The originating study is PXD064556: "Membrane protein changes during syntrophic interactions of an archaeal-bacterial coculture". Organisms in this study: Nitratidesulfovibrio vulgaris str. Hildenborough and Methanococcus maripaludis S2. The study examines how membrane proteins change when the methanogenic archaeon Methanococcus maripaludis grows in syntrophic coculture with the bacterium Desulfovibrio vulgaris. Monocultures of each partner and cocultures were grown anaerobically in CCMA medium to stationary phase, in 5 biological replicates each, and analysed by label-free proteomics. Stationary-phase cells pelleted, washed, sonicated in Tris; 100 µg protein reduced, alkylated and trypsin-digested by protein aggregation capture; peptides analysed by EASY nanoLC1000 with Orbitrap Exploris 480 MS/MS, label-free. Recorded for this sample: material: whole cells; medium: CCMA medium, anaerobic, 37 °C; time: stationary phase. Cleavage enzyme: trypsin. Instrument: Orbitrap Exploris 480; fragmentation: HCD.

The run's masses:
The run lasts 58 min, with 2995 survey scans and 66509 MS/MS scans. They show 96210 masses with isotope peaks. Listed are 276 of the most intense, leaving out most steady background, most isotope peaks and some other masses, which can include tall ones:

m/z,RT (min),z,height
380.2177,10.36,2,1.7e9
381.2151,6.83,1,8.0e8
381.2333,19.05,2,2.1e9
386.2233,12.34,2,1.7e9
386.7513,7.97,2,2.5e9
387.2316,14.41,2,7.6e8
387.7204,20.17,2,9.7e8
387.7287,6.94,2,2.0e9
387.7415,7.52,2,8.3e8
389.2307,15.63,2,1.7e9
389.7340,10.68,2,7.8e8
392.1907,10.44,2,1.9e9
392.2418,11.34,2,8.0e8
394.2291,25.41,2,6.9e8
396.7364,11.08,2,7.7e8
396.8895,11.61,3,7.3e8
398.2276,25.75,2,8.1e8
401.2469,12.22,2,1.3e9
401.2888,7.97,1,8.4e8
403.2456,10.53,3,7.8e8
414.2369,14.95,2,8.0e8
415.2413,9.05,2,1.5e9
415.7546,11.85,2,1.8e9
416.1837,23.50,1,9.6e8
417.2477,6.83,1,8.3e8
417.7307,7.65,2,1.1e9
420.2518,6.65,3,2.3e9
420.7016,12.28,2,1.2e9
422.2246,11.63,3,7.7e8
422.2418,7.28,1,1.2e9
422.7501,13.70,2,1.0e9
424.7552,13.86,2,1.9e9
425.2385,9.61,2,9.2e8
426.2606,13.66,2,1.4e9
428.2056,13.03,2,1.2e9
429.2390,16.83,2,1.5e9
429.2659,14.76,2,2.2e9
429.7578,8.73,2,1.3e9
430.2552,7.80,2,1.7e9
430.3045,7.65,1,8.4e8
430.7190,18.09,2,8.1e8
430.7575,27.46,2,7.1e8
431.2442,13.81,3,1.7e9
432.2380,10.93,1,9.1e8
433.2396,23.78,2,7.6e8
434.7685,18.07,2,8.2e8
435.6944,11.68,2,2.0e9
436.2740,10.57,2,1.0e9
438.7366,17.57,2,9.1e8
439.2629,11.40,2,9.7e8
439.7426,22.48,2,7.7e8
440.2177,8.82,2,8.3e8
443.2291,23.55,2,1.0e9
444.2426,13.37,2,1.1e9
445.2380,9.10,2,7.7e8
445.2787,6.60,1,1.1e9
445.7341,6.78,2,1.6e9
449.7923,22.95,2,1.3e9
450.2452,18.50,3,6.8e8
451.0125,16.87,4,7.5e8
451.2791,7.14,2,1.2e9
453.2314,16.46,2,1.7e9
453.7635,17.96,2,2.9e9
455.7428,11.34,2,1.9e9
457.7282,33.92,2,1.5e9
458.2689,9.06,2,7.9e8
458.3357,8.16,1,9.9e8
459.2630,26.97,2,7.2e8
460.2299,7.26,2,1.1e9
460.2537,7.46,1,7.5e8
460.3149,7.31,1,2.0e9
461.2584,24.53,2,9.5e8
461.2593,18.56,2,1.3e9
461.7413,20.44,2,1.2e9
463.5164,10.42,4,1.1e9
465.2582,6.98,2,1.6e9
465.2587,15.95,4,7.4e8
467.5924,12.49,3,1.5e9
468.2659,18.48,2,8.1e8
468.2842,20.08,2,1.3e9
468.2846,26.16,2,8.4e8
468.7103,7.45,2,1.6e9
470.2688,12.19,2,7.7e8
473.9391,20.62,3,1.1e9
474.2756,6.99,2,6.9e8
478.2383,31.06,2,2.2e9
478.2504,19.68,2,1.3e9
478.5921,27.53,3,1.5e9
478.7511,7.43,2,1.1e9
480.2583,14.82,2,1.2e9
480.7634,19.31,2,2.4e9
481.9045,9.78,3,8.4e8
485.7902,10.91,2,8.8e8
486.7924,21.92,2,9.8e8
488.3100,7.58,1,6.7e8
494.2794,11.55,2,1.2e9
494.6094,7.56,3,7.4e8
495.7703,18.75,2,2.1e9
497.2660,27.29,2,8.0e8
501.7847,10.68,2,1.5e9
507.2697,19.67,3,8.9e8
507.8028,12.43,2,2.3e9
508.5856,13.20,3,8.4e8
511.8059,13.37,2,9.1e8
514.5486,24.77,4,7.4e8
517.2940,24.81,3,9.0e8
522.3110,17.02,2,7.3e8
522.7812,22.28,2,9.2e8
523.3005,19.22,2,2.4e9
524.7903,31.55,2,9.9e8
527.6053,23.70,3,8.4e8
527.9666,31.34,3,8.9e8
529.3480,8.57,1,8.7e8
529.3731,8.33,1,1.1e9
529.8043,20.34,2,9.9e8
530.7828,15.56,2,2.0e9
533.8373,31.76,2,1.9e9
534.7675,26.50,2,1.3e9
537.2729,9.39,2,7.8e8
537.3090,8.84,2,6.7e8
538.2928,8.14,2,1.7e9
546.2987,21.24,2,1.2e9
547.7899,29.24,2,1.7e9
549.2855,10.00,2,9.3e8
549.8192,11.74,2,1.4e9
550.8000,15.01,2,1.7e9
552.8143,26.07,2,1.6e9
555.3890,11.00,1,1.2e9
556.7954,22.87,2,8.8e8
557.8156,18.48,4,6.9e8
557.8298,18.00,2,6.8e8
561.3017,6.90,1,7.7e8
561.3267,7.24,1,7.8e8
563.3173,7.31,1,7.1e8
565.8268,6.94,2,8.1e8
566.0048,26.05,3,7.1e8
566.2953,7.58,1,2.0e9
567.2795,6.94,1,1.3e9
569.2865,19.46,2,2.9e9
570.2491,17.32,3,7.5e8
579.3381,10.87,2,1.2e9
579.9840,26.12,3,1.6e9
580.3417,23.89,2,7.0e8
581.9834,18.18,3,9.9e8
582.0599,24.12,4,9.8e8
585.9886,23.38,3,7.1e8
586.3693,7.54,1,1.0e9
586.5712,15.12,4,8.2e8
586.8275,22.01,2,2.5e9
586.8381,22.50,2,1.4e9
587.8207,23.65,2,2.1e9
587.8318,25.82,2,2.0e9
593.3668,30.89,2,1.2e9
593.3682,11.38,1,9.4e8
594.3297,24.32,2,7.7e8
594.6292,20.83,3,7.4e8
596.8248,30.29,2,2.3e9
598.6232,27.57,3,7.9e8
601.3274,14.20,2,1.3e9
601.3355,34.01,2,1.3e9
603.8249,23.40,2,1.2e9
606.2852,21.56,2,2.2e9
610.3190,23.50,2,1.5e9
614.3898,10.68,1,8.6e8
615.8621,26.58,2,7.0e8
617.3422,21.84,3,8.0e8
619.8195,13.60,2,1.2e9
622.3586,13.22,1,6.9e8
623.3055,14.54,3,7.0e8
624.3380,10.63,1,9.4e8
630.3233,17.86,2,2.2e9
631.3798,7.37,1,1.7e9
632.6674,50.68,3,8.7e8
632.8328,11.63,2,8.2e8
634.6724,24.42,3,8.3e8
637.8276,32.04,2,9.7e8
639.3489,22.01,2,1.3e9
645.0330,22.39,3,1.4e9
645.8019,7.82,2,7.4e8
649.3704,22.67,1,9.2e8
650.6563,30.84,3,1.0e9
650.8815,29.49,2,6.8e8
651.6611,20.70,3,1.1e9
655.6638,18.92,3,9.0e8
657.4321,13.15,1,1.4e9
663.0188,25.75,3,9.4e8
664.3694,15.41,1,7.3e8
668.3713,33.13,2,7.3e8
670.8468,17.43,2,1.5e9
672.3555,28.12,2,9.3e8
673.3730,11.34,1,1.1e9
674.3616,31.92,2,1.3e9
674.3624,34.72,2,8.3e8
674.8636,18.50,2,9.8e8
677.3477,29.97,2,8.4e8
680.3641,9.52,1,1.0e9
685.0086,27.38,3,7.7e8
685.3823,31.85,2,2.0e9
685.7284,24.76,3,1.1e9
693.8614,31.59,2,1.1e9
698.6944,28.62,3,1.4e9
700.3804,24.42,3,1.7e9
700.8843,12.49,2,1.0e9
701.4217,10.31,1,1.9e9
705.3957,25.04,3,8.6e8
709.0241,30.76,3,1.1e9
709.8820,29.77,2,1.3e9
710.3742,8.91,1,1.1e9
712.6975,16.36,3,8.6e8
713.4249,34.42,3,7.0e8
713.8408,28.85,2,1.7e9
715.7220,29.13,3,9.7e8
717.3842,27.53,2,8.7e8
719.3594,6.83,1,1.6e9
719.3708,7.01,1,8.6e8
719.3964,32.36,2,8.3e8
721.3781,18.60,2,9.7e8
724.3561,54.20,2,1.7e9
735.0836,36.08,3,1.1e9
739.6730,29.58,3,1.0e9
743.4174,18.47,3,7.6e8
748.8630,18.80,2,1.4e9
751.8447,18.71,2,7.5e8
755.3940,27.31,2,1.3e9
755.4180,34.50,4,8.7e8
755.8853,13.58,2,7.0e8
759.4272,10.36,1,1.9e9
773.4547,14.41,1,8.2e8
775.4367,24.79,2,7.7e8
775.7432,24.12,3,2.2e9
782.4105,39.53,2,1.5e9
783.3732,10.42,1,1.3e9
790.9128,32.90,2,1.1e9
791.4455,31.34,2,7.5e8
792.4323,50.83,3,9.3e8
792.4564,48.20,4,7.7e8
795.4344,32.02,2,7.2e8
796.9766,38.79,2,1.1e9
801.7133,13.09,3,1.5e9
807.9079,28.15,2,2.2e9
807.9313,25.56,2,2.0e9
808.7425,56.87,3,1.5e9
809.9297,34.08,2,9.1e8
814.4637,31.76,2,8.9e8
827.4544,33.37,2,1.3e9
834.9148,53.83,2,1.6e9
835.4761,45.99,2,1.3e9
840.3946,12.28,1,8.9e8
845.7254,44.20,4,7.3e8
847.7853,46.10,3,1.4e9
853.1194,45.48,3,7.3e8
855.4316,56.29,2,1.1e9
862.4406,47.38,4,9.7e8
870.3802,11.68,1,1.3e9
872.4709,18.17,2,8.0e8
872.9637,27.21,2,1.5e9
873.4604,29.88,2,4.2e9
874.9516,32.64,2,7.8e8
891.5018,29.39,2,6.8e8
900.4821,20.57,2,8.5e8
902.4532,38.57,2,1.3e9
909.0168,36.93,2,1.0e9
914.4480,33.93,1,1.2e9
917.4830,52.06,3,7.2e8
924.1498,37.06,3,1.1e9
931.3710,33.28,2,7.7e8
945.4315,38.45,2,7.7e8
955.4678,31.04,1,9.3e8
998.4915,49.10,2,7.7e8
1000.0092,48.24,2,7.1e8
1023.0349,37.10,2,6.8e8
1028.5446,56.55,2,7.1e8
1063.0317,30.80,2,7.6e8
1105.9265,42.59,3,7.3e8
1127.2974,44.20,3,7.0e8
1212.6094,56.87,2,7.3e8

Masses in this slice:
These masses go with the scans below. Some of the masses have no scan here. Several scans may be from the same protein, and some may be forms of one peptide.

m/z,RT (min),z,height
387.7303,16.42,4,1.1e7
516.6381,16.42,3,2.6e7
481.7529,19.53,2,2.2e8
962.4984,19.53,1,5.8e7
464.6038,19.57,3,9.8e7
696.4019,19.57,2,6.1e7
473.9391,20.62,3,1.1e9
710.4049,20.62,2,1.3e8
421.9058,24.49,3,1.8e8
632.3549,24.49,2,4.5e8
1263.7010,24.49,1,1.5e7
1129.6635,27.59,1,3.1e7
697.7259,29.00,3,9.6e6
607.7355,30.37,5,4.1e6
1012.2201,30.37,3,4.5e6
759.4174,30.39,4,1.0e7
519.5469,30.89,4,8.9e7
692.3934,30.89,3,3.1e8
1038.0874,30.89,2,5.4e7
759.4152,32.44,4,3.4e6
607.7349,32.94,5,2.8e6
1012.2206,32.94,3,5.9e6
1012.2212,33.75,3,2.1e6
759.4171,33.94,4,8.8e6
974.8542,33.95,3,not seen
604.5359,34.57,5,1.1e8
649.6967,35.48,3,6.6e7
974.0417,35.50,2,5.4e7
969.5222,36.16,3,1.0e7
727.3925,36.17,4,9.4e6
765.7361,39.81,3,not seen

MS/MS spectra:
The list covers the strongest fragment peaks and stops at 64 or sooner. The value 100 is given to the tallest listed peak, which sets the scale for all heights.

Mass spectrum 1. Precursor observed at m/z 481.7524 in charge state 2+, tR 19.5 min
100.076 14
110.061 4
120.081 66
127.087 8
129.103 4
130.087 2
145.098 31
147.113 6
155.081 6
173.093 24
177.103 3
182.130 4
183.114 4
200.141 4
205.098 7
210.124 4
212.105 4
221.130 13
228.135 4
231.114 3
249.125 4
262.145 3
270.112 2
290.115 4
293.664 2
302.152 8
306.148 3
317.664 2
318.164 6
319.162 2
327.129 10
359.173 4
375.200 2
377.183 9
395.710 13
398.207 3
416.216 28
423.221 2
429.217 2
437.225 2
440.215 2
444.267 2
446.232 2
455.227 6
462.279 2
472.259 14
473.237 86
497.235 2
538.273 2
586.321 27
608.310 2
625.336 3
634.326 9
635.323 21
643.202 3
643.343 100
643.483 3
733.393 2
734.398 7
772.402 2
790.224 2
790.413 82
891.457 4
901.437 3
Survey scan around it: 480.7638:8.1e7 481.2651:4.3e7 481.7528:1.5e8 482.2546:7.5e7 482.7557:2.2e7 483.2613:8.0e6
Call: ATFGIGPGDK (confidence 99%)
From: 5,10-methylenetetrahydromethanopterin reductase (mer, Q6M159, Methanococcus maripaludis)
Ion assignments:
mz,ion
147.113,y1
319.162,y3
416.216,y4
473.237,y5
586.321,y6
293.664,y6++
643.343,y7
790.413,y8
395.710,y8++
891.457,y9
446.232,y9++
173.093,b2
377.183,b4
129.103,y1-H2O
130.087,y1-NH3
398.207,y4-H2O
455.227,y5-H2O
625.336,y7-H2O
772.402,y8-H2O
437.225,y9-H2O++
155.081,b2-H2O
302.152,b3-H2O
359.173,b4-H2O
472.259,b5-H2O
145.098,a2
177.103,internal FG-CO
205.098,internal FG
212.105,internal GPG
221.130,internal TF-CO
228.135,internal GIG
231.114,internal TF-H2O
249.125,internal TF
270.112,internal PGD
306.148,internal TFG
327.129,internal GPGD
120.081,Imm-F

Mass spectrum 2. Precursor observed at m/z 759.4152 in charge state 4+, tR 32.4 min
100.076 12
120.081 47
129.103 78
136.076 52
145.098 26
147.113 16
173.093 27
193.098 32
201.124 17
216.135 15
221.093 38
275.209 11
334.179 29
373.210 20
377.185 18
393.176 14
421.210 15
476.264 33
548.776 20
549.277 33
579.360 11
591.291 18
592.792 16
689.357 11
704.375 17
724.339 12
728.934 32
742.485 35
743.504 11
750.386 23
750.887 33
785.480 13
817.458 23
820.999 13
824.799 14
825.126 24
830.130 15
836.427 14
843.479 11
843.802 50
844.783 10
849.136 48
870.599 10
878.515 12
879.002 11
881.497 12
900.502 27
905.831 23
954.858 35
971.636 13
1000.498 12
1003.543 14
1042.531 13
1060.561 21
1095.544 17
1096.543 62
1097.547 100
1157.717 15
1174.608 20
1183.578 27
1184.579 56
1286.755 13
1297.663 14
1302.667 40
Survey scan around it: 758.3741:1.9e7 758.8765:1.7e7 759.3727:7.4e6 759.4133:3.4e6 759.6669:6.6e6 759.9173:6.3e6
Compared with scan 1, the neutral mass is about 2072.14 Da heavier. Shared peaks include that scan's b2, b4 and y1.
Call: ATFGIGP[+15.9949]GDKATFDALGIEWTKPVGTIKK (confidence 65%)
From: 5,10-methylenetetrahydromethanopterin reductase (mer, Q6M159, Methanococcus maripaludis), if the peptide is right
Ion assignments:
mz,ion
147.113,y1
275.209,y2
742.485,y7
870.599,y8
971.636,y9
1157.717,y10
579.360,y10++
1286.755,y11
728.934,y13++
785.480,y14++
820.999,y15++
878.515,y16++
830.130,y23+++
849.136,y24+++
905.831,y26+++
954.858,y27+++
173.093,b2
377.185,b4
129.103,y1-H2O
724.339,b15-H2O++
145.098,a2
120.081,Imm-F

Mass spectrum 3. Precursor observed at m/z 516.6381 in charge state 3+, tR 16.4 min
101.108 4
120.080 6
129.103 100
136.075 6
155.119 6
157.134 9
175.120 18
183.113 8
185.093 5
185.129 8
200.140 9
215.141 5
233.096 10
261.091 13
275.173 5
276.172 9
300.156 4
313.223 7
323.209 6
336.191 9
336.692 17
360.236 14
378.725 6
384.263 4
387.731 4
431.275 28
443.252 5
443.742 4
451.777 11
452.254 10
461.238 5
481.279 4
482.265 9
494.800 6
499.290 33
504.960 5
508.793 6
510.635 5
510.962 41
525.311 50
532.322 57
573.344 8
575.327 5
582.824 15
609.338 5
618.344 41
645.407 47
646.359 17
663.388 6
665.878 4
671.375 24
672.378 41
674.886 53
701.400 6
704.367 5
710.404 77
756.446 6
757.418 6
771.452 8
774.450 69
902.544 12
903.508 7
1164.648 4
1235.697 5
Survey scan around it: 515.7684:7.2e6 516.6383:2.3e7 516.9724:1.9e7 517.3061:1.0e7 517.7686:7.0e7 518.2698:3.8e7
Call: KAIADFKELTAGKR (confidence 99%)
From: 5,10-methylenetetrahydromethanopterin reductase (mer, Q6M159, Methanococcus maripaludis)
Ion assignments:
mz,ion
175.120,y1
360.236,y3
431.275,y4
532.322,y5
645.407,y6
323.209,y6++
902.544,y8
451.777,y8++
525.311,y9++
1164.648,y10
582.824,y10++
618.344,y11++
674.886,y12++
710.404,y13++
200.140,b2
313.223,b3
384.263,b4
499.290,b5
646.359,b6
774.450,b7
387.731,b7++
452.254,b8++
508.793,b9++
609.338,y11-H2O++
665.878,y12-H2O++
701.400,y13-H2O++
183.113,b2-NH3
481.279,b5-H2O
482.265,b5-NH3
756.446,b7-H2O
378.725,b7-H2O++
443.252,b8-H2O++
443.742,b8-NH3++
101.108,a1
510.635,prec-H2O+++
510.962,prec-NH3+++
157.134,internal AI-CO
185.129,internal AI
215.141,internal LT
276.172,internal FK
300.156,internal IAD
120.080,Imm-F

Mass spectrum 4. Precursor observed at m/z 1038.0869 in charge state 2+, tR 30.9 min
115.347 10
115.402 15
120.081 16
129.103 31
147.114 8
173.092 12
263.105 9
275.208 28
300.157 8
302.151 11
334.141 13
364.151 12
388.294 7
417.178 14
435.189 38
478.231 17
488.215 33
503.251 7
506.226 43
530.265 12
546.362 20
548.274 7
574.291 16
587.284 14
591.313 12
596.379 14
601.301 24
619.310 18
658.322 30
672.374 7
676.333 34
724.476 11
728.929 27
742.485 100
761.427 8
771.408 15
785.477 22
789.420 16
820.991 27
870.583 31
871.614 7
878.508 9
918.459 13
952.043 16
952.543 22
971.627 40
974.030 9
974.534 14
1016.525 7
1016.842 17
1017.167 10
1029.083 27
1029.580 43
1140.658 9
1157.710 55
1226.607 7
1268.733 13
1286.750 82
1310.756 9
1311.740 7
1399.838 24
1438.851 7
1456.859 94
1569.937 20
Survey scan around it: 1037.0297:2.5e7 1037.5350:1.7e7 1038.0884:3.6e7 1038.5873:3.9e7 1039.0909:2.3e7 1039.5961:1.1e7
Call: ATFDALGIEWTKPVGTIKK (confidence 99%)
From: 5,10-methylenetetrahydromethanopterin reductase (mer, Q6M159, Methanococcus maripaludis)
Ion assignments:
mz,ion
147.114,y1
275.208,y2
388.294,y3
546.362,y5
742.485,y7
870.583,y8
971.627,y9
1157.710,y10
1286.750,y11
1399.838,y12
1456.859,y13
728.929,y13++
1569.937,y14
785.477,y14++
820.991,y15++
878.508,y16++
952.043,y17++
173.092,b2
435.189,b4
506.226,b5
619.310,b6
676.333,b7
789.420,b8
918.459,b9
129.103,y1-H2O
724.476,y7-H2O
1268.733,y11-H2O
1438.851,y13-H2O
302.151,b3-H2O
417.178,b4-H2O
488.215,b5-H2O
601.301,b6-H2O
658.322,b7-H2O
771.408,b8-H2O
478.231,a5
591.313,a6
761.427,a8
1029.083,prec-H2O++
1029.580,prec-NH3++
263.105,internal FD
300.157,internal DAL
334.141,internal FDA
364.151,internal TFD
530.265,internal IEWT
596.379,internal PVGTIK
120.081,Imm-F
952.543,y17++ M+1

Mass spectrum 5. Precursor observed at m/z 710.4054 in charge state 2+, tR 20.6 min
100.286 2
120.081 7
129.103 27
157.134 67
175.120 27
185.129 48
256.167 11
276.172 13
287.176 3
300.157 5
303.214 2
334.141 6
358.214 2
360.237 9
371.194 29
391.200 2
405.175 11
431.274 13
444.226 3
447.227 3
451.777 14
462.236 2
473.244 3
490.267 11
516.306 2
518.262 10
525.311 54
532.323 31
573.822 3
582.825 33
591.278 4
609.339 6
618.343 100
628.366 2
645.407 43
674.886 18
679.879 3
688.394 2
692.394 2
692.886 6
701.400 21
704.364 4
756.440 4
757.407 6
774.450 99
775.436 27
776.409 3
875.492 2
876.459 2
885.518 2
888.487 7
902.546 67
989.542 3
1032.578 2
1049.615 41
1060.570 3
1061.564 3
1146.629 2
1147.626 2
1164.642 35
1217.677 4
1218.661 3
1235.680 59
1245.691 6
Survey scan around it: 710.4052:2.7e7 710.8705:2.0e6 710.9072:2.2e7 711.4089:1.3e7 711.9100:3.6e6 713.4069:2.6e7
Compared with scan 3, the neutral mass is about 128.10 Da lighter. Recurring here: that scan's y6, y8, y8++, y9++, y10, y10++, y11++ and y12++. Moved by the same mass: that scan's b3 to 185.129 (b2 here), b4 to 256.167 (b3 here), b5 to 371.194 (b4 here), b6 to 518.262 (b5 here).
Call: AIADFKELTAGKR (confidence 99%)
From: 5,10-methylenetetrahydromethanopterin reductase (mer, Q6M159, Methanococcus maripaludis)
Ion assignments:
mz,ion
175.120,y1
303.214,y2
360.237,y3
431.274,y4
532.323,y5
645.407,y6
774.450,y7
902.546,y8
451.777,y8++
1049.615,y9
525.311,y9++
1164.642,y10
582.825,y10++
1235.680,y11
618.343,y11++
674.886,y12++
185.129,b2
256.167,b3
371.194,b4
518.262,b5
888.487,b8
989.542,b9
1060.570,b10
1245.691,b12
756.440,y7-H2O
885.518,y8-NH3
1032.578,y9-NH3
516.306,y9-H2O++
1146.629,y10-H2O
573.822,y10-H2O++
1217.677,y11-H2O
1218.661,y11-NH3
609.339,y11-H2O++
157.134,a2
490.267,a5
701.400,prec-H2O++
276.172,internal FK
300.157,internal IAD
334.141,internal ADF
391.200,internal DFK
447.227,internal IADF
462.236,internal ADFK
120.081,Imm-F
1147.626,y10-H2O M+1

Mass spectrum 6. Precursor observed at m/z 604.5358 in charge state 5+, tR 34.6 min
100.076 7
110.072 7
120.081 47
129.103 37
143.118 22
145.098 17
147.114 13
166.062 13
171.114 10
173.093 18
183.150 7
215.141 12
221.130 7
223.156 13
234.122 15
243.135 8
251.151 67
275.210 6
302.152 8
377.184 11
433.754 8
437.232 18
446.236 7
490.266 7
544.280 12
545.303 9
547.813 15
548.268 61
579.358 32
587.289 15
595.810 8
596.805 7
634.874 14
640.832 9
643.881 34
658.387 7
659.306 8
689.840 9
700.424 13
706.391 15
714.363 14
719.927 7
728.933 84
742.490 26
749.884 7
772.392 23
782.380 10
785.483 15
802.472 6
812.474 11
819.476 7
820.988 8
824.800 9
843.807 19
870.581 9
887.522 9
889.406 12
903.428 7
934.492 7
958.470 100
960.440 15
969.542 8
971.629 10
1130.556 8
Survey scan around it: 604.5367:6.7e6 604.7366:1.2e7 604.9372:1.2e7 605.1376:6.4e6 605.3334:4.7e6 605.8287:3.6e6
Compared with scan 4, this peptide measures about 943.48 Da heavier. Recurring here: scan 4's y1, y2, y7, y8, y9, y13++, y14++ and y15++.
Call: ATFGIGPGDKATFDALGIEWTKPVGTIKK (confidence 99%)
From: 5,10-methylenetetrahydromethanopterin reductase (mer, Q6M159, Methanococcus maripaludis)
Ion assignments:
mz,ion
147.114,y1
275.210,y2
742.490,y7
870.581,y8
971.629,y9
579.358,y10++
643.881,y11++
700.424,y12++
728.933,y13++
785.483,y14++
820.988,y15++
824.800,y23+++
843.807,y24+++
173.093,b2
377.184,b4
490.266,b5
689.840,b14++
129.103,y1-H2O
634.874,y11-H2O++
719.927,y13-H2O++
812.474,y15-NH3++
302.152,b3-H2O
145.098,a2
143.118,internal GI-CO
171.114,internal GI
215.141,internal TI
243.135,internal IE
120.081,Imm-F

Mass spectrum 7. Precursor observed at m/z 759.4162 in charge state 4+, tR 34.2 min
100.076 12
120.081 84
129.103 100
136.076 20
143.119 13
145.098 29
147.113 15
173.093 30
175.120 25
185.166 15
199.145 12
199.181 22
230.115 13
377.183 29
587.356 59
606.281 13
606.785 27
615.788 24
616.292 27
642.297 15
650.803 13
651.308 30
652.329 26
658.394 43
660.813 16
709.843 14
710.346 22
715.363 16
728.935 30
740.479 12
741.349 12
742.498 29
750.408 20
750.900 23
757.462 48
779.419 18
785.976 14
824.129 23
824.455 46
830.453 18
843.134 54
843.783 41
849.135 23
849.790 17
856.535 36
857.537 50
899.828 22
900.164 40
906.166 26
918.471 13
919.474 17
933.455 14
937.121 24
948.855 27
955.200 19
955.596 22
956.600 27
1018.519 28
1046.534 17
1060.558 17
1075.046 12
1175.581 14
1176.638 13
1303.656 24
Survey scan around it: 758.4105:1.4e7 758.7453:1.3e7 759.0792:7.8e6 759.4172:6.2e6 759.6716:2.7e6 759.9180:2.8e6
Call: ATFGIGP[+15.9949]GDKATFDALGIEWTKPVGTIKK (confidence 25%) / ATFGIGPGDKATFDALGIEW[+15.9949]TKPVGTIKK (confidence 10%)
From: 5,10-methylenetetrahydromethanopterin reductase (mer, Q6M159, Methanococcus maripaludis), if the peptide is right
Ion assignments (top candidate):
mz,ion
147.113,y1
728.935,y13++
849.135,y24+++
173.093,b2
377.183,b4
129.103,y1-H2O
145.098,a2
120.081,Imm-F

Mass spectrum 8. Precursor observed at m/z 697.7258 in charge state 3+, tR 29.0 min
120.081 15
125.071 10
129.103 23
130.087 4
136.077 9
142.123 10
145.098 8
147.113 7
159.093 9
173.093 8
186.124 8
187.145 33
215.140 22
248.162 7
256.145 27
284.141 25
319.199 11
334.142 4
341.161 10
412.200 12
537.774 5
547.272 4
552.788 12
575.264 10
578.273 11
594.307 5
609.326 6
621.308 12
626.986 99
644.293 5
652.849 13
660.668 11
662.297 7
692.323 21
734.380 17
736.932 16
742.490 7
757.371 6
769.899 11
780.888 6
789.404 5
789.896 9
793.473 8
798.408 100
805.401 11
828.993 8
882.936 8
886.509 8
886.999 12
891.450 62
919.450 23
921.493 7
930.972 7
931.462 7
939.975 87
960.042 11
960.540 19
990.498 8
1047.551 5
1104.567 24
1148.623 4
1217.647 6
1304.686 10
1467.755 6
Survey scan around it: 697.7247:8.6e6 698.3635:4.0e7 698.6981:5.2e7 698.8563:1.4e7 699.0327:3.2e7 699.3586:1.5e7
Call: unknown

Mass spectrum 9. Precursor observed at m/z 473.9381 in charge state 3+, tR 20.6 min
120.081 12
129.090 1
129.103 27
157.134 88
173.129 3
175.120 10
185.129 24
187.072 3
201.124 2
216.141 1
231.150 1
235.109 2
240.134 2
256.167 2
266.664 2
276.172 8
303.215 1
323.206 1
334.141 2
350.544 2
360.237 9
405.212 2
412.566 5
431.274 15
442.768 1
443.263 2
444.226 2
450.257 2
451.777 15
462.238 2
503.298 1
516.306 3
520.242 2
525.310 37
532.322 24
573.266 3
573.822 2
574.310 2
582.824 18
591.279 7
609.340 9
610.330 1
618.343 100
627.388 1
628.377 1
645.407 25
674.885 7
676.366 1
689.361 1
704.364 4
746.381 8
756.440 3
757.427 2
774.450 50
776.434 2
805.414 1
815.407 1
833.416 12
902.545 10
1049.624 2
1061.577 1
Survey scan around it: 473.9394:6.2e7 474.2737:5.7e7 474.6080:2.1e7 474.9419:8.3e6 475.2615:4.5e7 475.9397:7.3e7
Same neutral mass as scan 5, in a different charge state and at about the same time. Shared peaks include scan 5's y6, y7, y8, y8++, y9++, y10++, y11++ and y12++.
Call: AIADFKELTAGKR (confidence 99%)
From: 5,10-methylenetetrahydromethanopterin reductase (mer, Q6M159, Methanococcus maripaludis)
Ion assignments:
mz,ion
175.120,y1
303.215,y2
360.237,y3
431.274,y4
216.141,y4++
532.322,y5
266.664,y5++
645.407,y6
323.206,y6++
774.450,y7
902.545,y8
451.777,y8++
525.310,y9++
582.824,y10++
618.343,y11++
412.566,y11+++
674.885,y12++
450.257,y12+++
185.129,b2
256.167,b3
628.377,y6-NH3
756.440,y7-H2O
757.427,y7-NH3
442.768,y8-H2O++
443.263,y8-NH3++
516.306,y9-H2O++
573.822,y10-H2O++
574.310,y10-NH3++
609.340,y11-H2O++
157.134,a2
187.072,internal AD
276.172,internal FK
334.141,internal ADF
405.212,internal FKE
462.238,internal ADFK
520.242,internal DFKE
120.081,Imm-F

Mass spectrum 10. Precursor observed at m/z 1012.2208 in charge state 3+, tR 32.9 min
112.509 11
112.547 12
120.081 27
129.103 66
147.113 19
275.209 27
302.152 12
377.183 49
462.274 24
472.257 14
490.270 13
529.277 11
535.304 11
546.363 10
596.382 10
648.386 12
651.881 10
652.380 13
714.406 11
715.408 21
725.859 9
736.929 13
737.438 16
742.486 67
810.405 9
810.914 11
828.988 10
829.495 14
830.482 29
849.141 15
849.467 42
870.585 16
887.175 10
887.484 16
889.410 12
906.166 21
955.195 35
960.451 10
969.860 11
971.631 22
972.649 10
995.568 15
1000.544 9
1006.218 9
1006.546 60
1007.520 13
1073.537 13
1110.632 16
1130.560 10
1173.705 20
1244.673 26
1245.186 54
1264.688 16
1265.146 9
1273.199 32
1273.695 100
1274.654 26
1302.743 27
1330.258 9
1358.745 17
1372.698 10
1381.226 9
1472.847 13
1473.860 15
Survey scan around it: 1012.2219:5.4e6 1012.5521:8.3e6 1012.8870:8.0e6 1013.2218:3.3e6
Compared with scan 6, this peptide measures about 16.00 Da heavier. The peaks in common include scan 6's b4, b5, y1, y2, y7, y8 and y9. Shifted by that mass, divided by the ion's charge: scan 6's y11++ to 651.881, y13++ to 736.929, y15++ to 828.988.
Call: ATFGIGPGDKATFDALGIEW[+15.9949]TKPVGTIKK (confidence 90%)
From: 5,10-methylenetetrahydromethanopterin reductase (mer, Q6M159, Methanococcus maripaludis)
Ion assignments:
mz,ion
147.113,y1
275.209,y2
546.363,y5
742.486,y7
870.585,y8
971.631,y9
1173.705,y10
1302.743,y11
651.881,y11++
1472.847,y13
736.929,y13++
828.988,y15++
1244.673,y23++
1273.199,y24++
377.183,b4
490.270,b5
810.405,b17++
129.103,y1-H2O
1264.688,y24-NH3++
302.152,b3-H2O
472.257,b5-H2O
529.277,b6-H2O
1265.146,b25-NH3++
462.274,a5
1006.218,prec-H2O+++
1006.546,prec-NH3+++
596.382,internal PVGTIK
120.081,Imm-F
652.380,y11++ M+1
810.914,b17++ M+1
829.495,y15++ M+1
1473.860,y13 M+1

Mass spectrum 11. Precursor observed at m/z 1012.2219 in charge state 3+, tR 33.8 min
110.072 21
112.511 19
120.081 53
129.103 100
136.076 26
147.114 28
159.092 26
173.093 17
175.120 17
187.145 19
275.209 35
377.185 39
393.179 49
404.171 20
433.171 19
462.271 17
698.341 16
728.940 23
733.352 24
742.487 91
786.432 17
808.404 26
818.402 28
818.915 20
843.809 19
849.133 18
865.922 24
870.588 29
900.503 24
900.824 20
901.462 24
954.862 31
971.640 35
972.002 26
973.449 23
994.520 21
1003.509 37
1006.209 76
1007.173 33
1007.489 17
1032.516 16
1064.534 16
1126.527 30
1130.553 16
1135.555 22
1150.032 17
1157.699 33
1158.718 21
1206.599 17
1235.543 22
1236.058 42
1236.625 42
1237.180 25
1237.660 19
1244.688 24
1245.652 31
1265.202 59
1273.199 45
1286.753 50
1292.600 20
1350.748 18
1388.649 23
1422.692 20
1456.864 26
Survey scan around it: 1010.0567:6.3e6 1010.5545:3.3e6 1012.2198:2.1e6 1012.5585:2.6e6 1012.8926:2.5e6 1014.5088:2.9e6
The same precursor as scan 10. A modification may sit on another residue here, which would move the fragments between the two sites. Shared peaks include that scan's b4, y1, y2, y7, y8, y9, y23++ and y24++.
Call: ATFGIGP[+15.9949]GDKATFDALGIEWTKPVGTIKK (confidence 65%)
From: 5,10-methylenetetrahydromethanopterin reductase (mer, Q6M159, Methanococcus maripaludis), if the peptide is right
Ion assignments:
mz,ion
147.114,y1
275.209,y2
742.487,y7
870.588,y8
971.640,y9
1157.699,y10
1286.753,y11
1456.864,y13
728.940,y13++
1244.688,y23++
1273.199,y24++
954.862,y27+++
173.093,b2
377.185,b4
733.352,b15++
818.402,b17++
1032.516,b20++
129.103,y1-H2O
1236.625,b24-NH3++
1006.209,prec-H2O+++
120.081,Imm-F
159.092,Imm-W

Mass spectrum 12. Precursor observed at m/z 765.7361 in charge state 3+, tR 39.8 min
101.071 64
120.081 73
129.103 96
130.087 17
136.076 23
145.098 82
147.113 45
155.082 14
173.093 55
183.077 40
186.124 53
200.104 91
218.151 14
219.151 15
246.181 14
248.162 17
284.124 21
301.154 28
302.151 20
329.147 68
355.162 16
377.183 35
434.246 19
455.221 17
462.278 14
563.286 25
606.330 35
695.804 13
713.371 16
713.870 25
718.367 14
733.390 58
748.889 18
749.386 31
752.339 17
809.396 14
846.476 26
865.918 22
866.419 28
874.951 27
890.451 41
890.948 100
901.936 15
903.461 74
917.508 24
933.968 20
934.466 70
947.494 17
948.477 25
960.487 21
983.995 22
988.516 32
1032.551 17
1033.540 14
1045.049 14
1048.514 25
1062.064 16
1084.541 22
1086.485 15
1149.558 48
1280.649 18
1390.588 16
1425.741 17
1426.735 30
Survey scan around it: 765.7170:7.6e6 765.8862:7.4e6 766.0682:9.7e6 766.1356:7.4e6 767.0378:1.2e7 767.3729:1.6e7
Compared with scan 6, this peptide measures about 723.46 Da lighter. Shared peaks include scan 6's b2, b4 and y1.
Call: ATFGIGPGDKATFDALGIEWTK (confidence 99%)
From: 5,10-methylenetetrahydromethanopterin reductase (mer, Q6M159, Methanococcus maripaludis)
Ion assignments:
mz,ion
147.113,y1
248.162,y2
434.246,y3
563.286,y4
733.390,y6
846.476,y7
917.508,y8
1032.551,y9
1280.649,y11
874.951,y16++
903.461,y17++
988.516,y19++
173.093,b2
377.183,b4
129.103,y1-H2O
130.087,y1-NH3
155.082,b2-H2O
302.151,b3-H2O
145.098,a2
301.154,internal GDK
120.081,Imm-F

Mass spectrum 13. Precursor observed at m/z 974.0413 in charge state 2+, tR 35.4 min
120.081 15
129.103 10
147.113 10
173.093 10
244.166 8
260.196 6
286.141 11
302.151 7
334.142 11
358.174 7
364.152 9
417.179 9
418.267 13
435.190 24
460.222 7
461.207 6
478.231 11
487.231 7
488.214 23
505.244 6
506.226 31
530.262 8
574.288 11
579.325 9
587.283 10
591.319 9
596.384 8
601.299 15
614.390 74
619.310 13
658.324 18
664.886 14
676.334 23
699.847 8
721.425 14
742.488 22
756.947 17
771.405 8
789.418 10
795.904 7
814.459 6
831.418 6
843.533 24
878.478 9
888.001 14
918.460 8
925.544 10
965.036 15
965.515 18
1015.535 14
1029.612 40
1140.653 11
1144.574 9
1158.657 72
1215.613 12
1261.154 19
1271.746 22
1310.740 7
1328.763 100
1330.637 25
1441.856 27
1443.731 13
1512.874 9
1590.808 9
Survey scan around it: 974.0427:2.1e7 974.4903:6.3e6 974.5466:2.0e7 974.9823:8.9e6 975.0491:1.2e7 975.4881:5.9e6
Compared with scan 4, this peptide measures about 128.09 Da lighter. Shared peaks include scan 4's b2, b4, b5, b6, b7, b8, b9 and y1. Moved by the same mass: scan 4's y3 to 260.196 (y2 here), y5 to 418.267 (y4 here), y7 to 614.390 (y6 here), y8 to 742.488 (y7 here), y9 to 843.533 (y8 here).
Call: ATFDALGIEWTKPVGTIK (confidence 99%)
From: 5,10-methylenetetrahydromethanopterin reductase (mer, Q6M159, Methanococcus maripaludis)
Ion assignments:
mz,ion
147.113,y1
260.196,y2
418.267,y4
614.390,y6
742.488,y7
843.533,y8
1029.612,y9
1158.657,y10
1271.746,y11
1328.763,y12
664.886,y12++
1441.856,y13
721.425,y13++
1512.874,y14
756.947,y14++
814.459,y15++
888.001,y16++
173.093,b2
435.190,b4
506.226,b5
619.310,b6
676.334,b7
789.418,b8
918.460,b9
129.103,y1-H2O
596.384,y6-H2O
1140.653,y10-H2O
1310.740,y12-H2O
302.151,b3-H2O
417.179,b4-H2O
488.214,b5-H2O
601.299,b6-H2O
658.324,b7-H2O
771.405,b8-H2O
478.231,a5
591.319,a6
965.036,prec-H2O++
965.515,prec-NH3++
334.142,internal FDA
364.152,internal TFD
530.262,internal IEWT
120.081,Imm-F
Further peaks fit a co-eluting peptide: GGTAAFIDAEHALDVAYAR, 2+, precursor 974.49. Ions: b5 358.174, b6 505.244, y5 579.325, y8 878.478, y9 1015.535, y10 1144.574, y11 1215.613, y12 1330.637, y13 1443.731, y14 1590.808

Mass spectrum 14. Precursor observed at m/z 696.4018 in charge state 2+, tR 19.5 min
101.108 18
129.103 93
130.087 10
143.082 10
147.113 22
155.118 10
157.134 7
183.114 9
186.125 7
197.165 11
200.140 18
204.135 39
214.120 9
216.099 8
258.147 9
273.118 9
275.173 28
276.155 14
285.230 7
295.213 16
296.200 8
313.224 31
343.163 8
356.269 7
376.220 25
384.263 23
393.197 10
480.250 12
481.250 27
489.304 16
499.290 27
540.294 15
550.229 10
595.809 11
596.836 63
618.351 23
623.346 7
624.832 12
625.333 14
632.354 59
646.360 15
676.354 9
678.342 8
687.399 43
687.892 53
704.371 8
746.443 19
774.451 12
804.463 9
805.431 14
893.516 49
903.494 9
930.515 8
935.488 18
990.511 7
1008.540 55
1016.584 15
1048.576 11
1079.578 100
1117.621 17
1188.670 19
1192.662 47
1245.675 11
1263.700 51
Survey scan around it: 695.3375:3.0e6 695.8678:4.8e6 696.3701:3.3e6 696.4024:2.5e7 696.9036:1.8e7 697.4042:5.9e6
Compared with scan 3, the neutral mass is about 156.10 Da lighter. Recurring here: scan 3's b2, b3, b4, b5, b6 and b7. Shifted by that mass: that scan's y3 to 204.135 (y2 here), y4 to 275.173 (y3 here), y5 to 376.220 (y4 here), y6 to 489.304 (y5 here), y8 to 746.443 (y7 here).
Call: KAIADFKELTAGK (confidence 99%)
From: 5,10-methylenetetrahydromethanopterin reductase (mer, Q6M159, Methanococcus maripaludis)
Ion assignments:
mz,ion
147.113,y1
204.135,y2
275.173,y3
376.220,y4
489.304,y5
618.351,y6
746.443,y7
893.516,y8
1008.540,y9
1079.578,y10
540.294,y10++
1192.662,y11
596.836,y11++
1263.700,y12
632.354,y12++
200.140,b2
313.224,b3
384.263,b4
499.290,b5
646.360,b6
774.451,b7
903.494,b8
1016.584,b9
1117.621,b10
1188.670,b11
623.346,b12++
129.103,y1-H2O
130.087,y1-NH3
186.125,y2-H2O
258.147,y3-NH3
183.114,b2-NH3
295.213,b3-H2O
296.200,b3-NH3
101.108,a1
285.230,a3
356.269,a4
687.399,prec-H2O++
687.892,prec-NH3++
Further peaks fit a co-eluting peptide: AAAELMKETGIEK, 2+, precursor 695.87. Ions: b2 143.082, b3 214.120, y2 276.155, b4 343.163, y6 676.354, y8 935.488, y9 1048.576

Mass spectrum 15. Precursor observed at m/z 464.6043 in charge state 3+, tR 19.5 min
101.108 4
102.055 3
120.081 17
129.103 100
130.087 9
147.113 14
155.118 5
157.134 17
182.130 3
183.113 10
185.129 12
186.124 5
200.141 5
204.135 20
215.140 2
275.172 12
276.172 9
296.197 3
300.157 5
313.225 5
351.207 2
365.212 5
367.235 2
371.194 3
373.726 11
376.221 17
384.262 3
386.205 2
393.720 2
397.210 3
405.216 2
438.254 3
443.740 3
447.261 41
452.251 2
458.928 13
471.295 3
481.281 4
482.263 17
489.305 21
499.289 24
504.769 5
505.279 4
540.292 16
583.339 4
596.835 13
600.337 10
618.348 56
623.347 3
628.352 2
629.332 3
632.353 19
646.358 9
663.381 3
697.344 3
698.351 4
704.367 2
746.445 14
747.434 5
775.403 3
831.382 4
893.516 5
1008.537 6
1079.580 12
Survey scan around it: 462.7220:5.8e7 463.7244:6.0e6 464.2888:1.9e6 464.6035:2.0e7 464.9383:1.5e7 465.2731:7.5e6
The same neutral mass as scan 14, at another charge and at about the same time. Shared peaks include that scan's y6, y7, y8, y9, y10, y10++, y11++ and y12++.
Call: KAIADFKELTAGK (confidence 99%)
From: 5,10-methylenetetrahydromethanopterin reductase (mer, Q6M159, Methanococcus maripaludis)
Ion assignments:
mz,ion
147.113,y1
204.135,y2
275.172,y3
376.221,y4
489.305,y5
618.348,y6
746.445,y7
373.726,y7++
893.516,y8
447.261,y8++
1008.537,y9
504.769,y9++
1079.580,y10
540.292,y10++
596.835,y11++
632.353,y12++
200.141,b2
313.225,b3
384.262,b4
499.289,b5
646.358,b6
452.251,b8++
623.347,b12++
129.103,y1-H2O
130.087,y1-NH3
186.124,y2-H2O
471.295,y5-H2O
600.337,y6-H2O
365.212,y7-NH3++
438.254,y8-H2O++
182.130,b2-H2O
183.113,b2-NH3
296.197,b3-NH3
367.235,b4-NH3
481.281,b5-H2O
482.263,b5-NH3
628.352,b6-H2O
629.332,b6-NH3
443.740,b8-NH3++
101.108,a1
458.928,prec-NH3+++
157.134,internal AI-CO
185.129,internal AI
215.140,internal LT
276.172,internal FK
300.157,internal IAD
371.194,internal AIAD
405.216,internal FKE
102.055,Imm-E
120.081,Imm-F

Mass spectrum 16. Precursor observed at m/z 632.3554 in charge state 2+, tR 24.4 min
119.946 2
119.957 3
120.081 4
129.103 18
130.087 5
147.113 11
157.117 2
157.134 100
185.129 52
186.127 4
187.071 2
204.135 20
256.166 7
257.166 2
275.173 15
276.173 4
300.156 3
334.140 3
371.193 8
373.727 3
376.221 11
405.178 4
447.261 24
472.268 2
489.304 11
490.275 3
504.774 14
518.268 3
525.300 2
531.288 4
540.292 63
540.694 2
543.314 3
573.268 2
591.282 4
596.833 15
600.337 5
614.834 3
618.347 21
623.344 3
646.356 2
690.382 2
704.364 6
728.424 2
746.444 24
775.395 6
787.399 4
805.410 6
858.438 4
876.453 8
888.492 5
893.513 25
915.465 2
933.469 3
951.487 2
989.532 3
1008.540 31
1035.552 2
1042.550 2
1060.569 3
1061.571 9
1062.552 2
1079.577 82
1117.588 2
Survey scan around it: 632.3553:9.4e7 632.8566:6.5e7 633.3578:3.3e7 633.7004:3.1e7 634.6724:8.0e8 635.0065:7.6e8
Relative to scan 14, the neutral mass is about 128.09 Da lighter. The peaks in common include that scan's y5, y6, y7, y8, y9, y10, y10++ and y11++. Moved by the same mass: that scan's b3 to 185.129 (b2 here), b4 to 256.166 (b3 here), b5 to 371.193 (b4 here), b6 to 518.268 (b5 here), b7 to 646.356 (b6 here).
Call: AIADFKELTAGK (confidence 99%)
From: 5,10-methylenetetrahydromethanopterin reductase (mer, Q6M159, Methanococcus maripaludis)
Ion assignments:
mz,ion
147.113,y1
204.135,y2
275.173,y3
376.221,y4
489.304,y5
618.347,y6
746.444,y7
373.727,y7++
893.513,y8
447.261,y8++
1008.540,y9
504.774,y9++
1079.577,y10
540.292,y10++
596.833,y11++
185.129,b2
256.166,b3
371.193,b4
518.268,b5
646.356,b6
775.395,b7
888.492,b8
989.532,b9
1060.569,b10
1117.588,b11
129.103,y1-H2O
130.087,y1-NH3
600.337,y6-H2O
728.424,y7-H2O
1061.571,y10-H2O
1062.552,y10-NH3
531.288,y10-H2O++
1042.550,b10-H2O
157.134,a2
623.344,prec-H2O++
187.071,internal AD
276.173,internal FK
300.156,internal IAD
334.140,internal ADF
120.081,Imm-F

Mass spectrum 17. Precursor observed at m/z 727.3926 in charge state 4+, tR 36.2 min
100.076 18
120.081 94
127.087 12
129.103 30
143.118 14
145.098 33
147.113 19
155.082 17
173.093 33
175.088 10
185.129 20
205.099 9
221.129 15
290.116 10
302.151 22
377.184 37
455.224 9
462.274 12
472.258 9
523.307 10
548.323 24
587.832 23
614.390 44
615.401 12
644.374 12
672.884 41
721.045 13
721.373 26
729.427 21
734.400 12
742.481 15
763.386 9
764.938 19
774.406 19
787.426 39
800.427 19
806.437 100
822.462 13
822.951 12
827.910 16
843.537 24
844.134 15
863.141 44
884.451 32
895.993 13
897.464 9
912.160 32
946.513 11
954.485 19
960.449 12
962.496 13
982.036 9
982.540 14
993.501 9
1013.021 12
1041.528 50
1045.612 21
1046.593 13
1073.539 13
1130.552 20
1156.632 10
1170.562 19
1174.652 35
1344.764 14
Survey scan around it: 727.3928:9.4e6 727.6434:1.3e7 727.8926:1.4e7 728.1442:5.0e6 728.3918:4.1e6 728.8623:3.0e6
Against scan 10, this peptide measures about 128.10 Da lighter. The peaks in common include scan 10's b4 and y1. Shifted by that mass: scan 10's y7 to 614.390 (y6 here), y8 to 742.481 (y7 here), y9 to 843.537 (y8 here), y10 to 1045.612 (y9 here), y11 to 1174.652 (y10 here).
Call: ATFGIGPGDKATFDALGIEW[+15.9949]TKPVGTIK (confidence 90%)
From: 5,10-methylenetetrahydromethanopterin reductase (mer, Q6M159, Methanococcus maripaludis)
Ion assignments:
mz,ion
147.113,y1
614.390,y6
742.481,y7
843.537,y8
1045.612,y9
523.307,y9++
1174.652,y10
587.832,y10++
644.374,y11++
1344.764,y12
672.884,y12++
729.427,y13++
764.938,y14++
822.462,y15++
895.993,y16++
946.513,y17++
982.036,y18++
787.426,y22+++
806.437,y23+++
844.134,y24+++
863.141,y25+++
912.160,y26+++
173.093,b2
377.184,b4
129.103,y1-H2O
1156.632,y10-H2O
155.082,b2-H2O
302.151,b3-H2O
472.258,b5-H2O
145.098,a2
185.129,internal AL
205.099,internal FG
120.081,Imm-F
982.540,y18++ M+1

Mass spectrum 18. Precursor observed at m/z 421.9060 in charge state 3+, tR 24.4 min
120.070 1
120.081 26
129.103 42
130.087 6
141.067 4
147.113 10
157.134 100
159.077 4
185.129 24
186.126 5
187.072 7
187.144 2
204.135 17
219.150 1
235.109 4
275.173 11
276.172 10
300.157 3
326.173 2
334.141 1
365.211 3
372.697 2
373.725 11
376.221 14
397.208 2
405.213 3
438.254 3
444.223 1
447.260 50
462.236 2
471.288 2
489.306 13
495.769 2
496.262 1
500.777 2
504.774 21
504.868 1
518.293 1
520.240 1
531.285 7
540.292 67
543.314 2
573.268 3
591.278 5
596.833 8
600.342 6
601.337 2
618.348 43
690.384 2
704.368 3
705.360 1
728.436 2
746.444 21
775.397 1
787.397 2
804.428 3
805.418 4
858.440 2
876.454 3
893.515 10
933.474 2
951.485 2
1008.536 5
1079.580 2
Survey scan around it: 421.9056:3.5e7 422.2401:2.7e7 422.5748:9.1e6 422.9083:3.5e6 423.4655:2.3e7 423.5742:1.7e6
The same neutral mass as scan 16, at another charge and at about the same time. Recurring here: that scan's y7++, y8, y8++, y9, y9++, y10, y10++ and y11++.
Call: AIADFKELTAGK (confidence 99%)
From: 5,10-methylenetetrahydromethanopterin reductase (mer, Q6M159, Methanococcus maripaludis)
Ion assignments:
mz,ion
147.113,y1
204.135,y2
275.173,y3
376.221,y4
489.306,y5
618.348,y6
746.444,y7
373.725,y7++
893.515,y8
447.260,y8++
1008.536,y9
504.774,y9++
1079.580,y10
540.292,y10++
596.833,y11++
185.129,b2
775.397,b7
129.103,y1-H2O
130.087,y1-NH3
186.126,y2-H2O
600.342,y6-H2O
728.436,y7-H2O
365.211,y7-NH3++
438.254,y8-H2O++
495.769,y9-H2O++
496.262,y9-NH3++
531.285,y10-H2O++
157.134,a2
159.077,internal AD-CO
187.072,internal AD
276.172,internal FK
300.157,internal IAD
334.141,internal ADF
405.213,internal FKE
462.236,internal ADFK
520.240,internal DFKE
120.081,Imm-F

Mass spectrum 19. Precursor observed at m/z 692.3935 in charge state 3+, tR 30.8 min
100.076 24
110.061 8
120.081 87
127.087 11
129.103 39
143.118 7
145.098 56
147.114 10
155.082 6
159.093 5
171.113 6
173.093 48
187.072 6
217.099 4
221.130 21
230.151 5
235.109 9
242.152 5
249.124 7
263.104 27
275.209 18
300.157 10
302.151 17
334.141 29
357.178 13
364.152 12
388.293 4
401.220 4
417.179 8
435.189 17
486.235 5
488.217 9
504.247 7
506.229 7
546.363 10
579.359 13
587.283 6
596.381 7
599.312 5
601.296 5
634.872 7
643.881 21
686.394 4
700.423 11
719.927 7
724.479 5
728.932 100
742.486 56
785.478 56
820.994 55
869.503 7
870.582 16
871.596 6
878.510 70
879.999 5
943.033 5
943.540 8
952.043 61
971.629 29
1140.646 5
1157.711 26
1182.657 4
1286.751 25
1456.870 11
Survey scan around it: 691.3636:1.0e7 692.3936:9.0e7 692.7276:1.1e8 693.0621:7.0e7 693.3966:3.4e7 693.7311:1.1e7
The same neutral mass as scan 4, at another charge and at about the same time. Recurring here: that scan's y10, y11, y13, y13++, y14++, y15++, y16++ and y17++.
Call: ATFDALGIEWTKPVGTIKK (confidence 99%)
From: 5,10-methylenetetrahydromethanopterin reductase (mer, Q6M159, Methanococcus maripaludis)
Ion assignments:
mz,ion
147.114,y1
275.209,y2
388.293,y3
546.363,y5
742.486,y7
870.582,y8
971.629,y9
1157.711,y10
579.359,y10++
1286.751,y11
643.881,y11++
700.423,y12++
1456.870,y13
728.932,y13++
785.478,y14++
820.994,y15++
878.510,y16++
952.043,y17++
173.093,b2
435.189,b4
506.229,b5
129.103,y1-H2O
724.479,y7-H2O
634.872,y11-H2O++
719.927,y13-H2O++
869.503,y16-H2O++
943.033,y17-H2O++
155.082,b2-H2O
302.151,b3-H2O
417.179,b4-H2O
488.217,b5-H2O
601.296,b6-H2O
145.098,a2
686.394,prec-H2O+++
143.118,internal LG-CO
171.113,internal LG
187.072,internal DA
221.130,internal TF-CO
230.151,internal TK
235.109,internal FD-CO
242.152,internal ALG
249.124,internal TF
263.104,internal FD
300.157,internal DAL
334.141,internal FDA
357.178,internal DALG
364.152,internal TFD
486.235,internal GIEW
596.381,internal PVGTIK
120.081,Imm-F
159.093,Imm-W
943.540,y17-H2O++ M+1

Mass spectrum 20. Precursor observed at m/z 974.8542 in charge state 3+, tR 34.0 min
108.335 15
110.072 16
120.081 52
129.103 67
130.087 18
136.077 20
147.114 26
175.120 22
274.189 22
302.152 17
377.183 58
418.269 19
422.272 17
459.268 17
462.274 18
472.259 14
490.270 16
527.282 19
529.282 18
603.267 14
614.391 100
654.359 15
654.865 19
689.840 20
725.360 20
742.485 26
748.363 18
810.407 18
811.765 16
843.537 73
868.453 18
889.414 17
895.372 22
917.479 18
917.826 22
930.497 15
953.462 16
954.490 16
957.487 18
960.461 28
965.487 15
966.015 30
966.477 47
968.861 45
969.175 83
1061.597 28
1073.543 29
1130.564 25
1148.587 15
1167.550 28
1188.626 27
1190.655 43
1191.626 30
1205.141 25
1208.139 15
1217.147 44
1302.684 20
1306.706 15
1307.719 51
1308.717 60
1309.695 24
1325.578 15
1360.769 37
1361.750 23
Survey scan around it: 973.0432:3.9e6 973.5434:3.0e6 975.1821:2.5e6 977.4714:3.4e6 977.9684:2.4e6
Relative to scan 17, this peptide measures about 16.00 Da heavier. Shared peaks include that scan's b4, y1, y6, y7 and y8. Moved by the same mass: that scan's y9 to 1061.597, y10 to 1190.655, y12 to 1360.769.
Call: ATFGIGPGDKATFDALGIEW[+31.9898]TKPVGTIK (confidence 90%)
From: 5,10-methylenetetrahydromethanopterin reductase (mer, Q6M159, Methanococcus maripaludis)
Ion assignments:
mz,ion
147.114,y1
418.269,y4
614.391,y6
742.485,y7
843.537,y8
422.272,y8++
1061.597,y9
1190.655,y10
1360.769,y12
1188.626,y22++
1217.147,y23++
377.183,b4
490.270,b5
689.840,b14++
725.360,b15++
810.407,b17++
129.103,y1-H2O
130.087,y1-NH3
1208.139,y23-H2O++
302.152,b3-H2O
472.259,b5-H2O
529.282,b6-H2O
462.274,a5
968.861,prec-H2O+++
969.175,prec-NH3+++
120.081,Imm-F

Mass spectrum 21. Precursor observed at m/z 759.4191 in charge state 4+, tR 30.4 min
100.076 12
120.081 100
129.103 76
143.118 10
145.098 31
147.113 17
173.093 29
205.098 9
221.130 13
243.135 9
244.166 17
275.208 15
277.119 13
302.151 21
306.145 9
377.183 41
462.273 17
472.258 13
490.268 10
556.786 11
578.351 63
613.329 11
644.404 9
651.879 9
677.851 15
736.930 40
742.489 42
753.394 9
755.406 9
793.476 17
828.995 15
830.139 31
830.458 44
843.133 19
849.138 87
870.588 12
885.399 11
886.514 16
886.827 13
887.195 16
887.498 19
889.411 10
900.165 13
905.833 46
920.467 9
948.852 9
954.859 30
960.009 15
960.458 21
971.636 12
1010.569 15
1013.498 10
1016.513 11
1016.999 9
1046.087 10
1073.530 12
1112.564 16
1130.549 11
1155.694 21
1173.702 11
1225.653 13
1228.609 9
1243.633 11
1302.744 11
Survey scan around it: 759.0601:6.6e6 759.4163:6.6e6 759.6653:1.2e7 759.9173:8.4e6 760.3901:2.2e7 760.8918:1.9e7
The same neutral mass as scan 10, in a different charge state, but 3 min earlier. The peaks in common include scan 10's y7, y8, y9, y10, y11, y11++, y13++ and y15++.
Call: ATFGIGPGDKATFDALGIEW[+15.9949]TKPVGTIKK (confidence 90%)
From: 5,10-methylenetetrahydromethanopterin reductase (mer, Q6M159, Methanococcus maripaludis)
Ion assignments:
mz,ion
147.113,y1
275.208,y2
742.489,y7
870.588,y8
971.636,y9
1173.702,y10
1302.744,y11
651.879,y11++
736.930,y13++
793.476,y14++
828.995,y15++
886.514,y16++
1010.569,y18++
1046.087,y19++
830.139,y23+++
849.138,y24+++
886.827,y25+++
905.833,y26+++
954.859,y27+++
173.093,b2
377.183,b4
490.268,b5
129.103,y1-H2O
1155.694,y10-H2O
578.351,y10-H2O++
302.151,b3-H2O
472.258,b5-H2O
145.098,a2
462.273,a5
205.098,internal FG
243.135,internal IE
306.145,internal TFG
120.081,Imm-F

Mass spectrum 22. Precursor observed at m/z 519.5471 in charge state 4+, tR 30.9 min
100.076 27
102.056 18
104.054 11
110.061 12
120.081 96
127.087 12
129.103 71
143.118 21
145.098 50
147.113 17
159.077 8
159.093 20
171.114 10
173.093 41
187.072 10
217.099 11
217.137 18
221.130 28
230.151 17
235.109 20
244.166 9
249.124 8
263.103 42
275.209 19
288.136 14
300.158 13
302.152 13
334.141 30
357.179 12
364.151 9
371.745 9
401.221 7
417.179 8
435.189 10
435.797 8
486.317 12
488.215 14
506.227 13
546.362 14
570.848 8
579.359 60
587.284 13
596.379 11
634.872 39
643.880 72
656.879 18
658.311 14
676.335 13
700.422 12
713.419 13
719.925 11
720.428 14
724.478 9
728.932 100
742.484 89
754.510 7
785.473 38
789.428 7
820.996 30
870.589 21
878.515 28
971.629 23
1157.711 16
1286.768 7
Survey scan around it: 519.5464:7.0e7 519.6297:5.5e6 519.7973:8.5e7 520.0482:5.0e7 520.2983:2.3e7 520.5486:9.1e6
The same neutral mass as scan 4, in a different charge state and at about the same time. Recurring here: scan 4's y8, y9, y10, y11, y13++, y14++, y15++ and y16++.
Call: ATFDALGIEWTKPVGTIKK (confidence 99%)
From: 5,10-methylenetetrahydromethanopterin reductase (mer, Q6M159, Methanococcus maripaludis)
Ion assignments:
mz,ion
147.113,y1
275.209,y2
546.362,y5
742.484,y7
371.745,y7++
870.589,y8
435.797,y8++
971.629,y9
486.317,y9++
1157.711,y10
579.359,y10++
1286.768,y11
643.880,y11++
700.422,y12++
728.932,y13++
785.473,y14++
820.996,y15++
878.515,y16++
173.093,b2
435.189,b4
506.227,b5
676.335,b7
789.428,b8
129.103,y1-H2O
724.478,y7-H2O
570.848,y10-NH3++
634.872,y11-H2O++
719.925,y13-H2O++
720.428,y13-NH3++
302.152,b3-H2O
417.179,b4-H2O
488.215,b5-H2O
145.098,a2
143.118,internal LG-CO
159.077,internal GT
171.114,internal LG
187.072,internal DA
221.130,internal TF-CO
230.151,internal TK
235.109,internal FD-CO
249.124,internal TF
263.103,internal FD
288.136,internal WT
300.158,internal DAL
334.141,internal FDA
357.179,internal DALG
364.151,internal TFD
596.379,internal PVGTIK
102.056,Imm-E
120.081,Imm-F
159.093,Imm-W

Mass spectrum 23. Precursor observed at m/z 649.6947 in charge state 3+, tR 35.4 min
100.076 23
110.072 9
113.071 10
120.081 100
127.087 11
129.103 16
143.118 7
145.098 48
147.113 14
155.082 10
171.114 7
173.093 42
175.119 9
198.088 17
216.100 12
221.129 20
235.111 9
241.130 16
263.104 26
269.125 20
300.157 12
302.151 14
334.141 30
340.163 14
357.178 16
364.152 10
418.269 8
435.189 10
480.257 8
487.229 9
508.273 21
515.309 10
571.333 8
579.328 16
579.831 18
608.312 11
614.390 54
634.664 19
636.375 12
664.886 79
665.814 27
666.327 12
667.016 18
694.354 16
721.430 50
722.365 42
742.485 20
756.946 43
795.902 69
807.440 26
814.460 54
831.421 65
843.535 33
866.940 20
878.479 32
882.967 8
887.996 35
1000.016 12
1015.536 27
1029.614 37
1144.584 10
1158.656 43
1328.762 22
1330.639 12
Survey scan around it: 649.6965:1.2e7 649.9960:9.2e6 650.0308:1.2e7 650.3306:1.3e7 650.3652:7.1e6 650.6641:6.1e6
The same neutral mass as scan 13, at another charge and at about the same time. The peaks in common include scan 13's y9, y10, y12, y12++, y13++, y14++, y15++ and y16++.
Call: ATFDALGIEWTKPVGTIK (confidence 99%)
From: 5,10-methylenetetrahydromethanopterin reductase (mer, Q6M159, Methanococcus maripaludis)
Ion assignments:
mz,ion
147.113,y1
418.269,y4
614.390,y6
742.485,y7
843.535,y8
1029.614,y9
515.309,y9++
1158.656,y10
579.831,y10++
636.375,y11++
1328.762,y12
664.886,y12++
721.430,y13++
756.946,y14++
814.460,y15++
887.996,y16++
173.093,b2
435.189,b4
129.103,y1-H2O
155.082,b2-H2O
302.151,b3-H2O
145.098,a2
143.118,internal LG-CO
171.114,internal LG
235.111,internal FD-CO
263.104,internal FD
300.157,internal DAL
334.141,internal FDA
357.178,internal DALG
364.152,internal TFD
120.081,Imm-F
Further peaks fit a co-eluting peptide: GGTAAFIDAEHALDVAYAR, 3+, precursor 650.00. Ions: y1 175.119, b3 216.100, y4 480.257, y5 579.328, y6 694.354, y7 807.440, y8 878.479, y9 1015.536, y10 1144.584, y12 1330.639

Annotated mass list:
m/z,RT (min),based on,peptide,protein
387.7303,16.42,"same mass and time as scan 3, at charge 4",KAIADFKELTAGKR,mer
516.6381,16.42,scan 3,KAIADFKELTAGKR,mer
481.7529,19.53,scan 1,ATFGIGPGDK,mer
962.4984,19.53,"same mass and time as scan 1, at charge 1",ATFGIGPGDK,mer
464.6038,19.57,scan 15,KAIADFKELTAGK,mer
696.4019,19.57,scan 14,KAIADFKELTAGK,mer
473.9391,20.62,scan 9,AIADFKELTAGKR,mer
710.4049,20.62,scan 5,AIADFKELTAGKR,mer
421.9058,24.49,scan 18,AIADFKELTAGK,mer
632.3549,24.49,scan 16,AIADFKELTAGK,mer
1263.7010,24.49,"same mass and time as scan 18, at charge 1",AIADFKELTAGK,mer
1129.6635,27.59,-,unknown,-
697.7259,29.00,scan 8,unknown,-
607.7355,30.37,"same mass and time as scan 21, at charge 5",ATFGIGPGDKATFDALGIEW[+15.9949]TKPVGTIKK,mer
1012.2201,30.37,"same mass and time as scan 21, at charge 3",ATFGIGPGDKATFDALGIEW[+15.9949]TKPVGTIKK,mer
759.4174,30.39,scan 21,ATFGIGPGDKATFDALGIEW[+15.9949]TKPVGTIKK,mer
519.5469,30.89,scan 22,ATFDALGIEWTKPVGTIKK,mer
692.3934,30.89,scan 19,ATFDALGIEWTKPVGTIKK,mer
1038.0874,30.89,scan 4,ATFDALGIEWTKPVGTIKK,mer
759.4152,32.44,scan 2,ATFGIGP[+15.9949]GDKATFDALGIEWTKPVGTIKK (uncertain),"mer, if the peptide is right"
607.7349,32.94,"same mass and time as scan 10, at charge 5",ATFGIGPGDKATFDALGIEW[+15.9949]TKPVGTIKK,mer
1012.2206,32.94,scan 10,ATFGIGPGDKATFDALGIEW[+15.9949]TKPVGTIKK,mer
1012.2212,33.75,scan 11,ATFGIGP[+15.9949]GDKATFDALGIEWTKPVGTIKK (uncertain),"mer, if the peptide is right"
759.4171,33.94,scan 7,ATFGIGP[+15.9949]GDKATFDALGIEWTKPVGTIKK (only a guess),"mer, if the peptide is right"
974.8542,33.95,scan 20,ATFGIGPGDKATFDALGIEW[+31.9898]TKPVGTIK,mer
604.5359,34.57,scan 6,ATFGIGPGDKATFDALGIEWTKPVGTIKK,mer
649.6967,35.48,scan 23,ATFDALGIEWTKPVGTIK,mer
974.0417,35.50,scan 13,ATFDALGIEWTKPVGTIK,mer
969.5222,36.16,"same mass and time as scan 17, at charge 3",ATFGIGPGDKATFDALGIEW[+15.9949]TKPVGTIK,mer
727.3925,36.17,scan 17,ATFGIGPGDKATFDALGIEW[+15.9949]TKPVGTIK,mer
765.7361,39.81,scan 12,ATFGIGPGDKATFDALGIEWTK,mer

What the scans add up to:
- Scans 1, 3, 4, 5, 6, 9, 10, 12, 13, 14, 15, 16, 17, 18, 19, 20, 21, 22 and 23: 10 peptides of 5,10-methylenetetrahydromethanopterin reductase (mer, Q6M159, Methanococcus maripaludis). These scans cover residues 88-129 of its 320 residues. Scans 2, 7 and 11 may belong here too.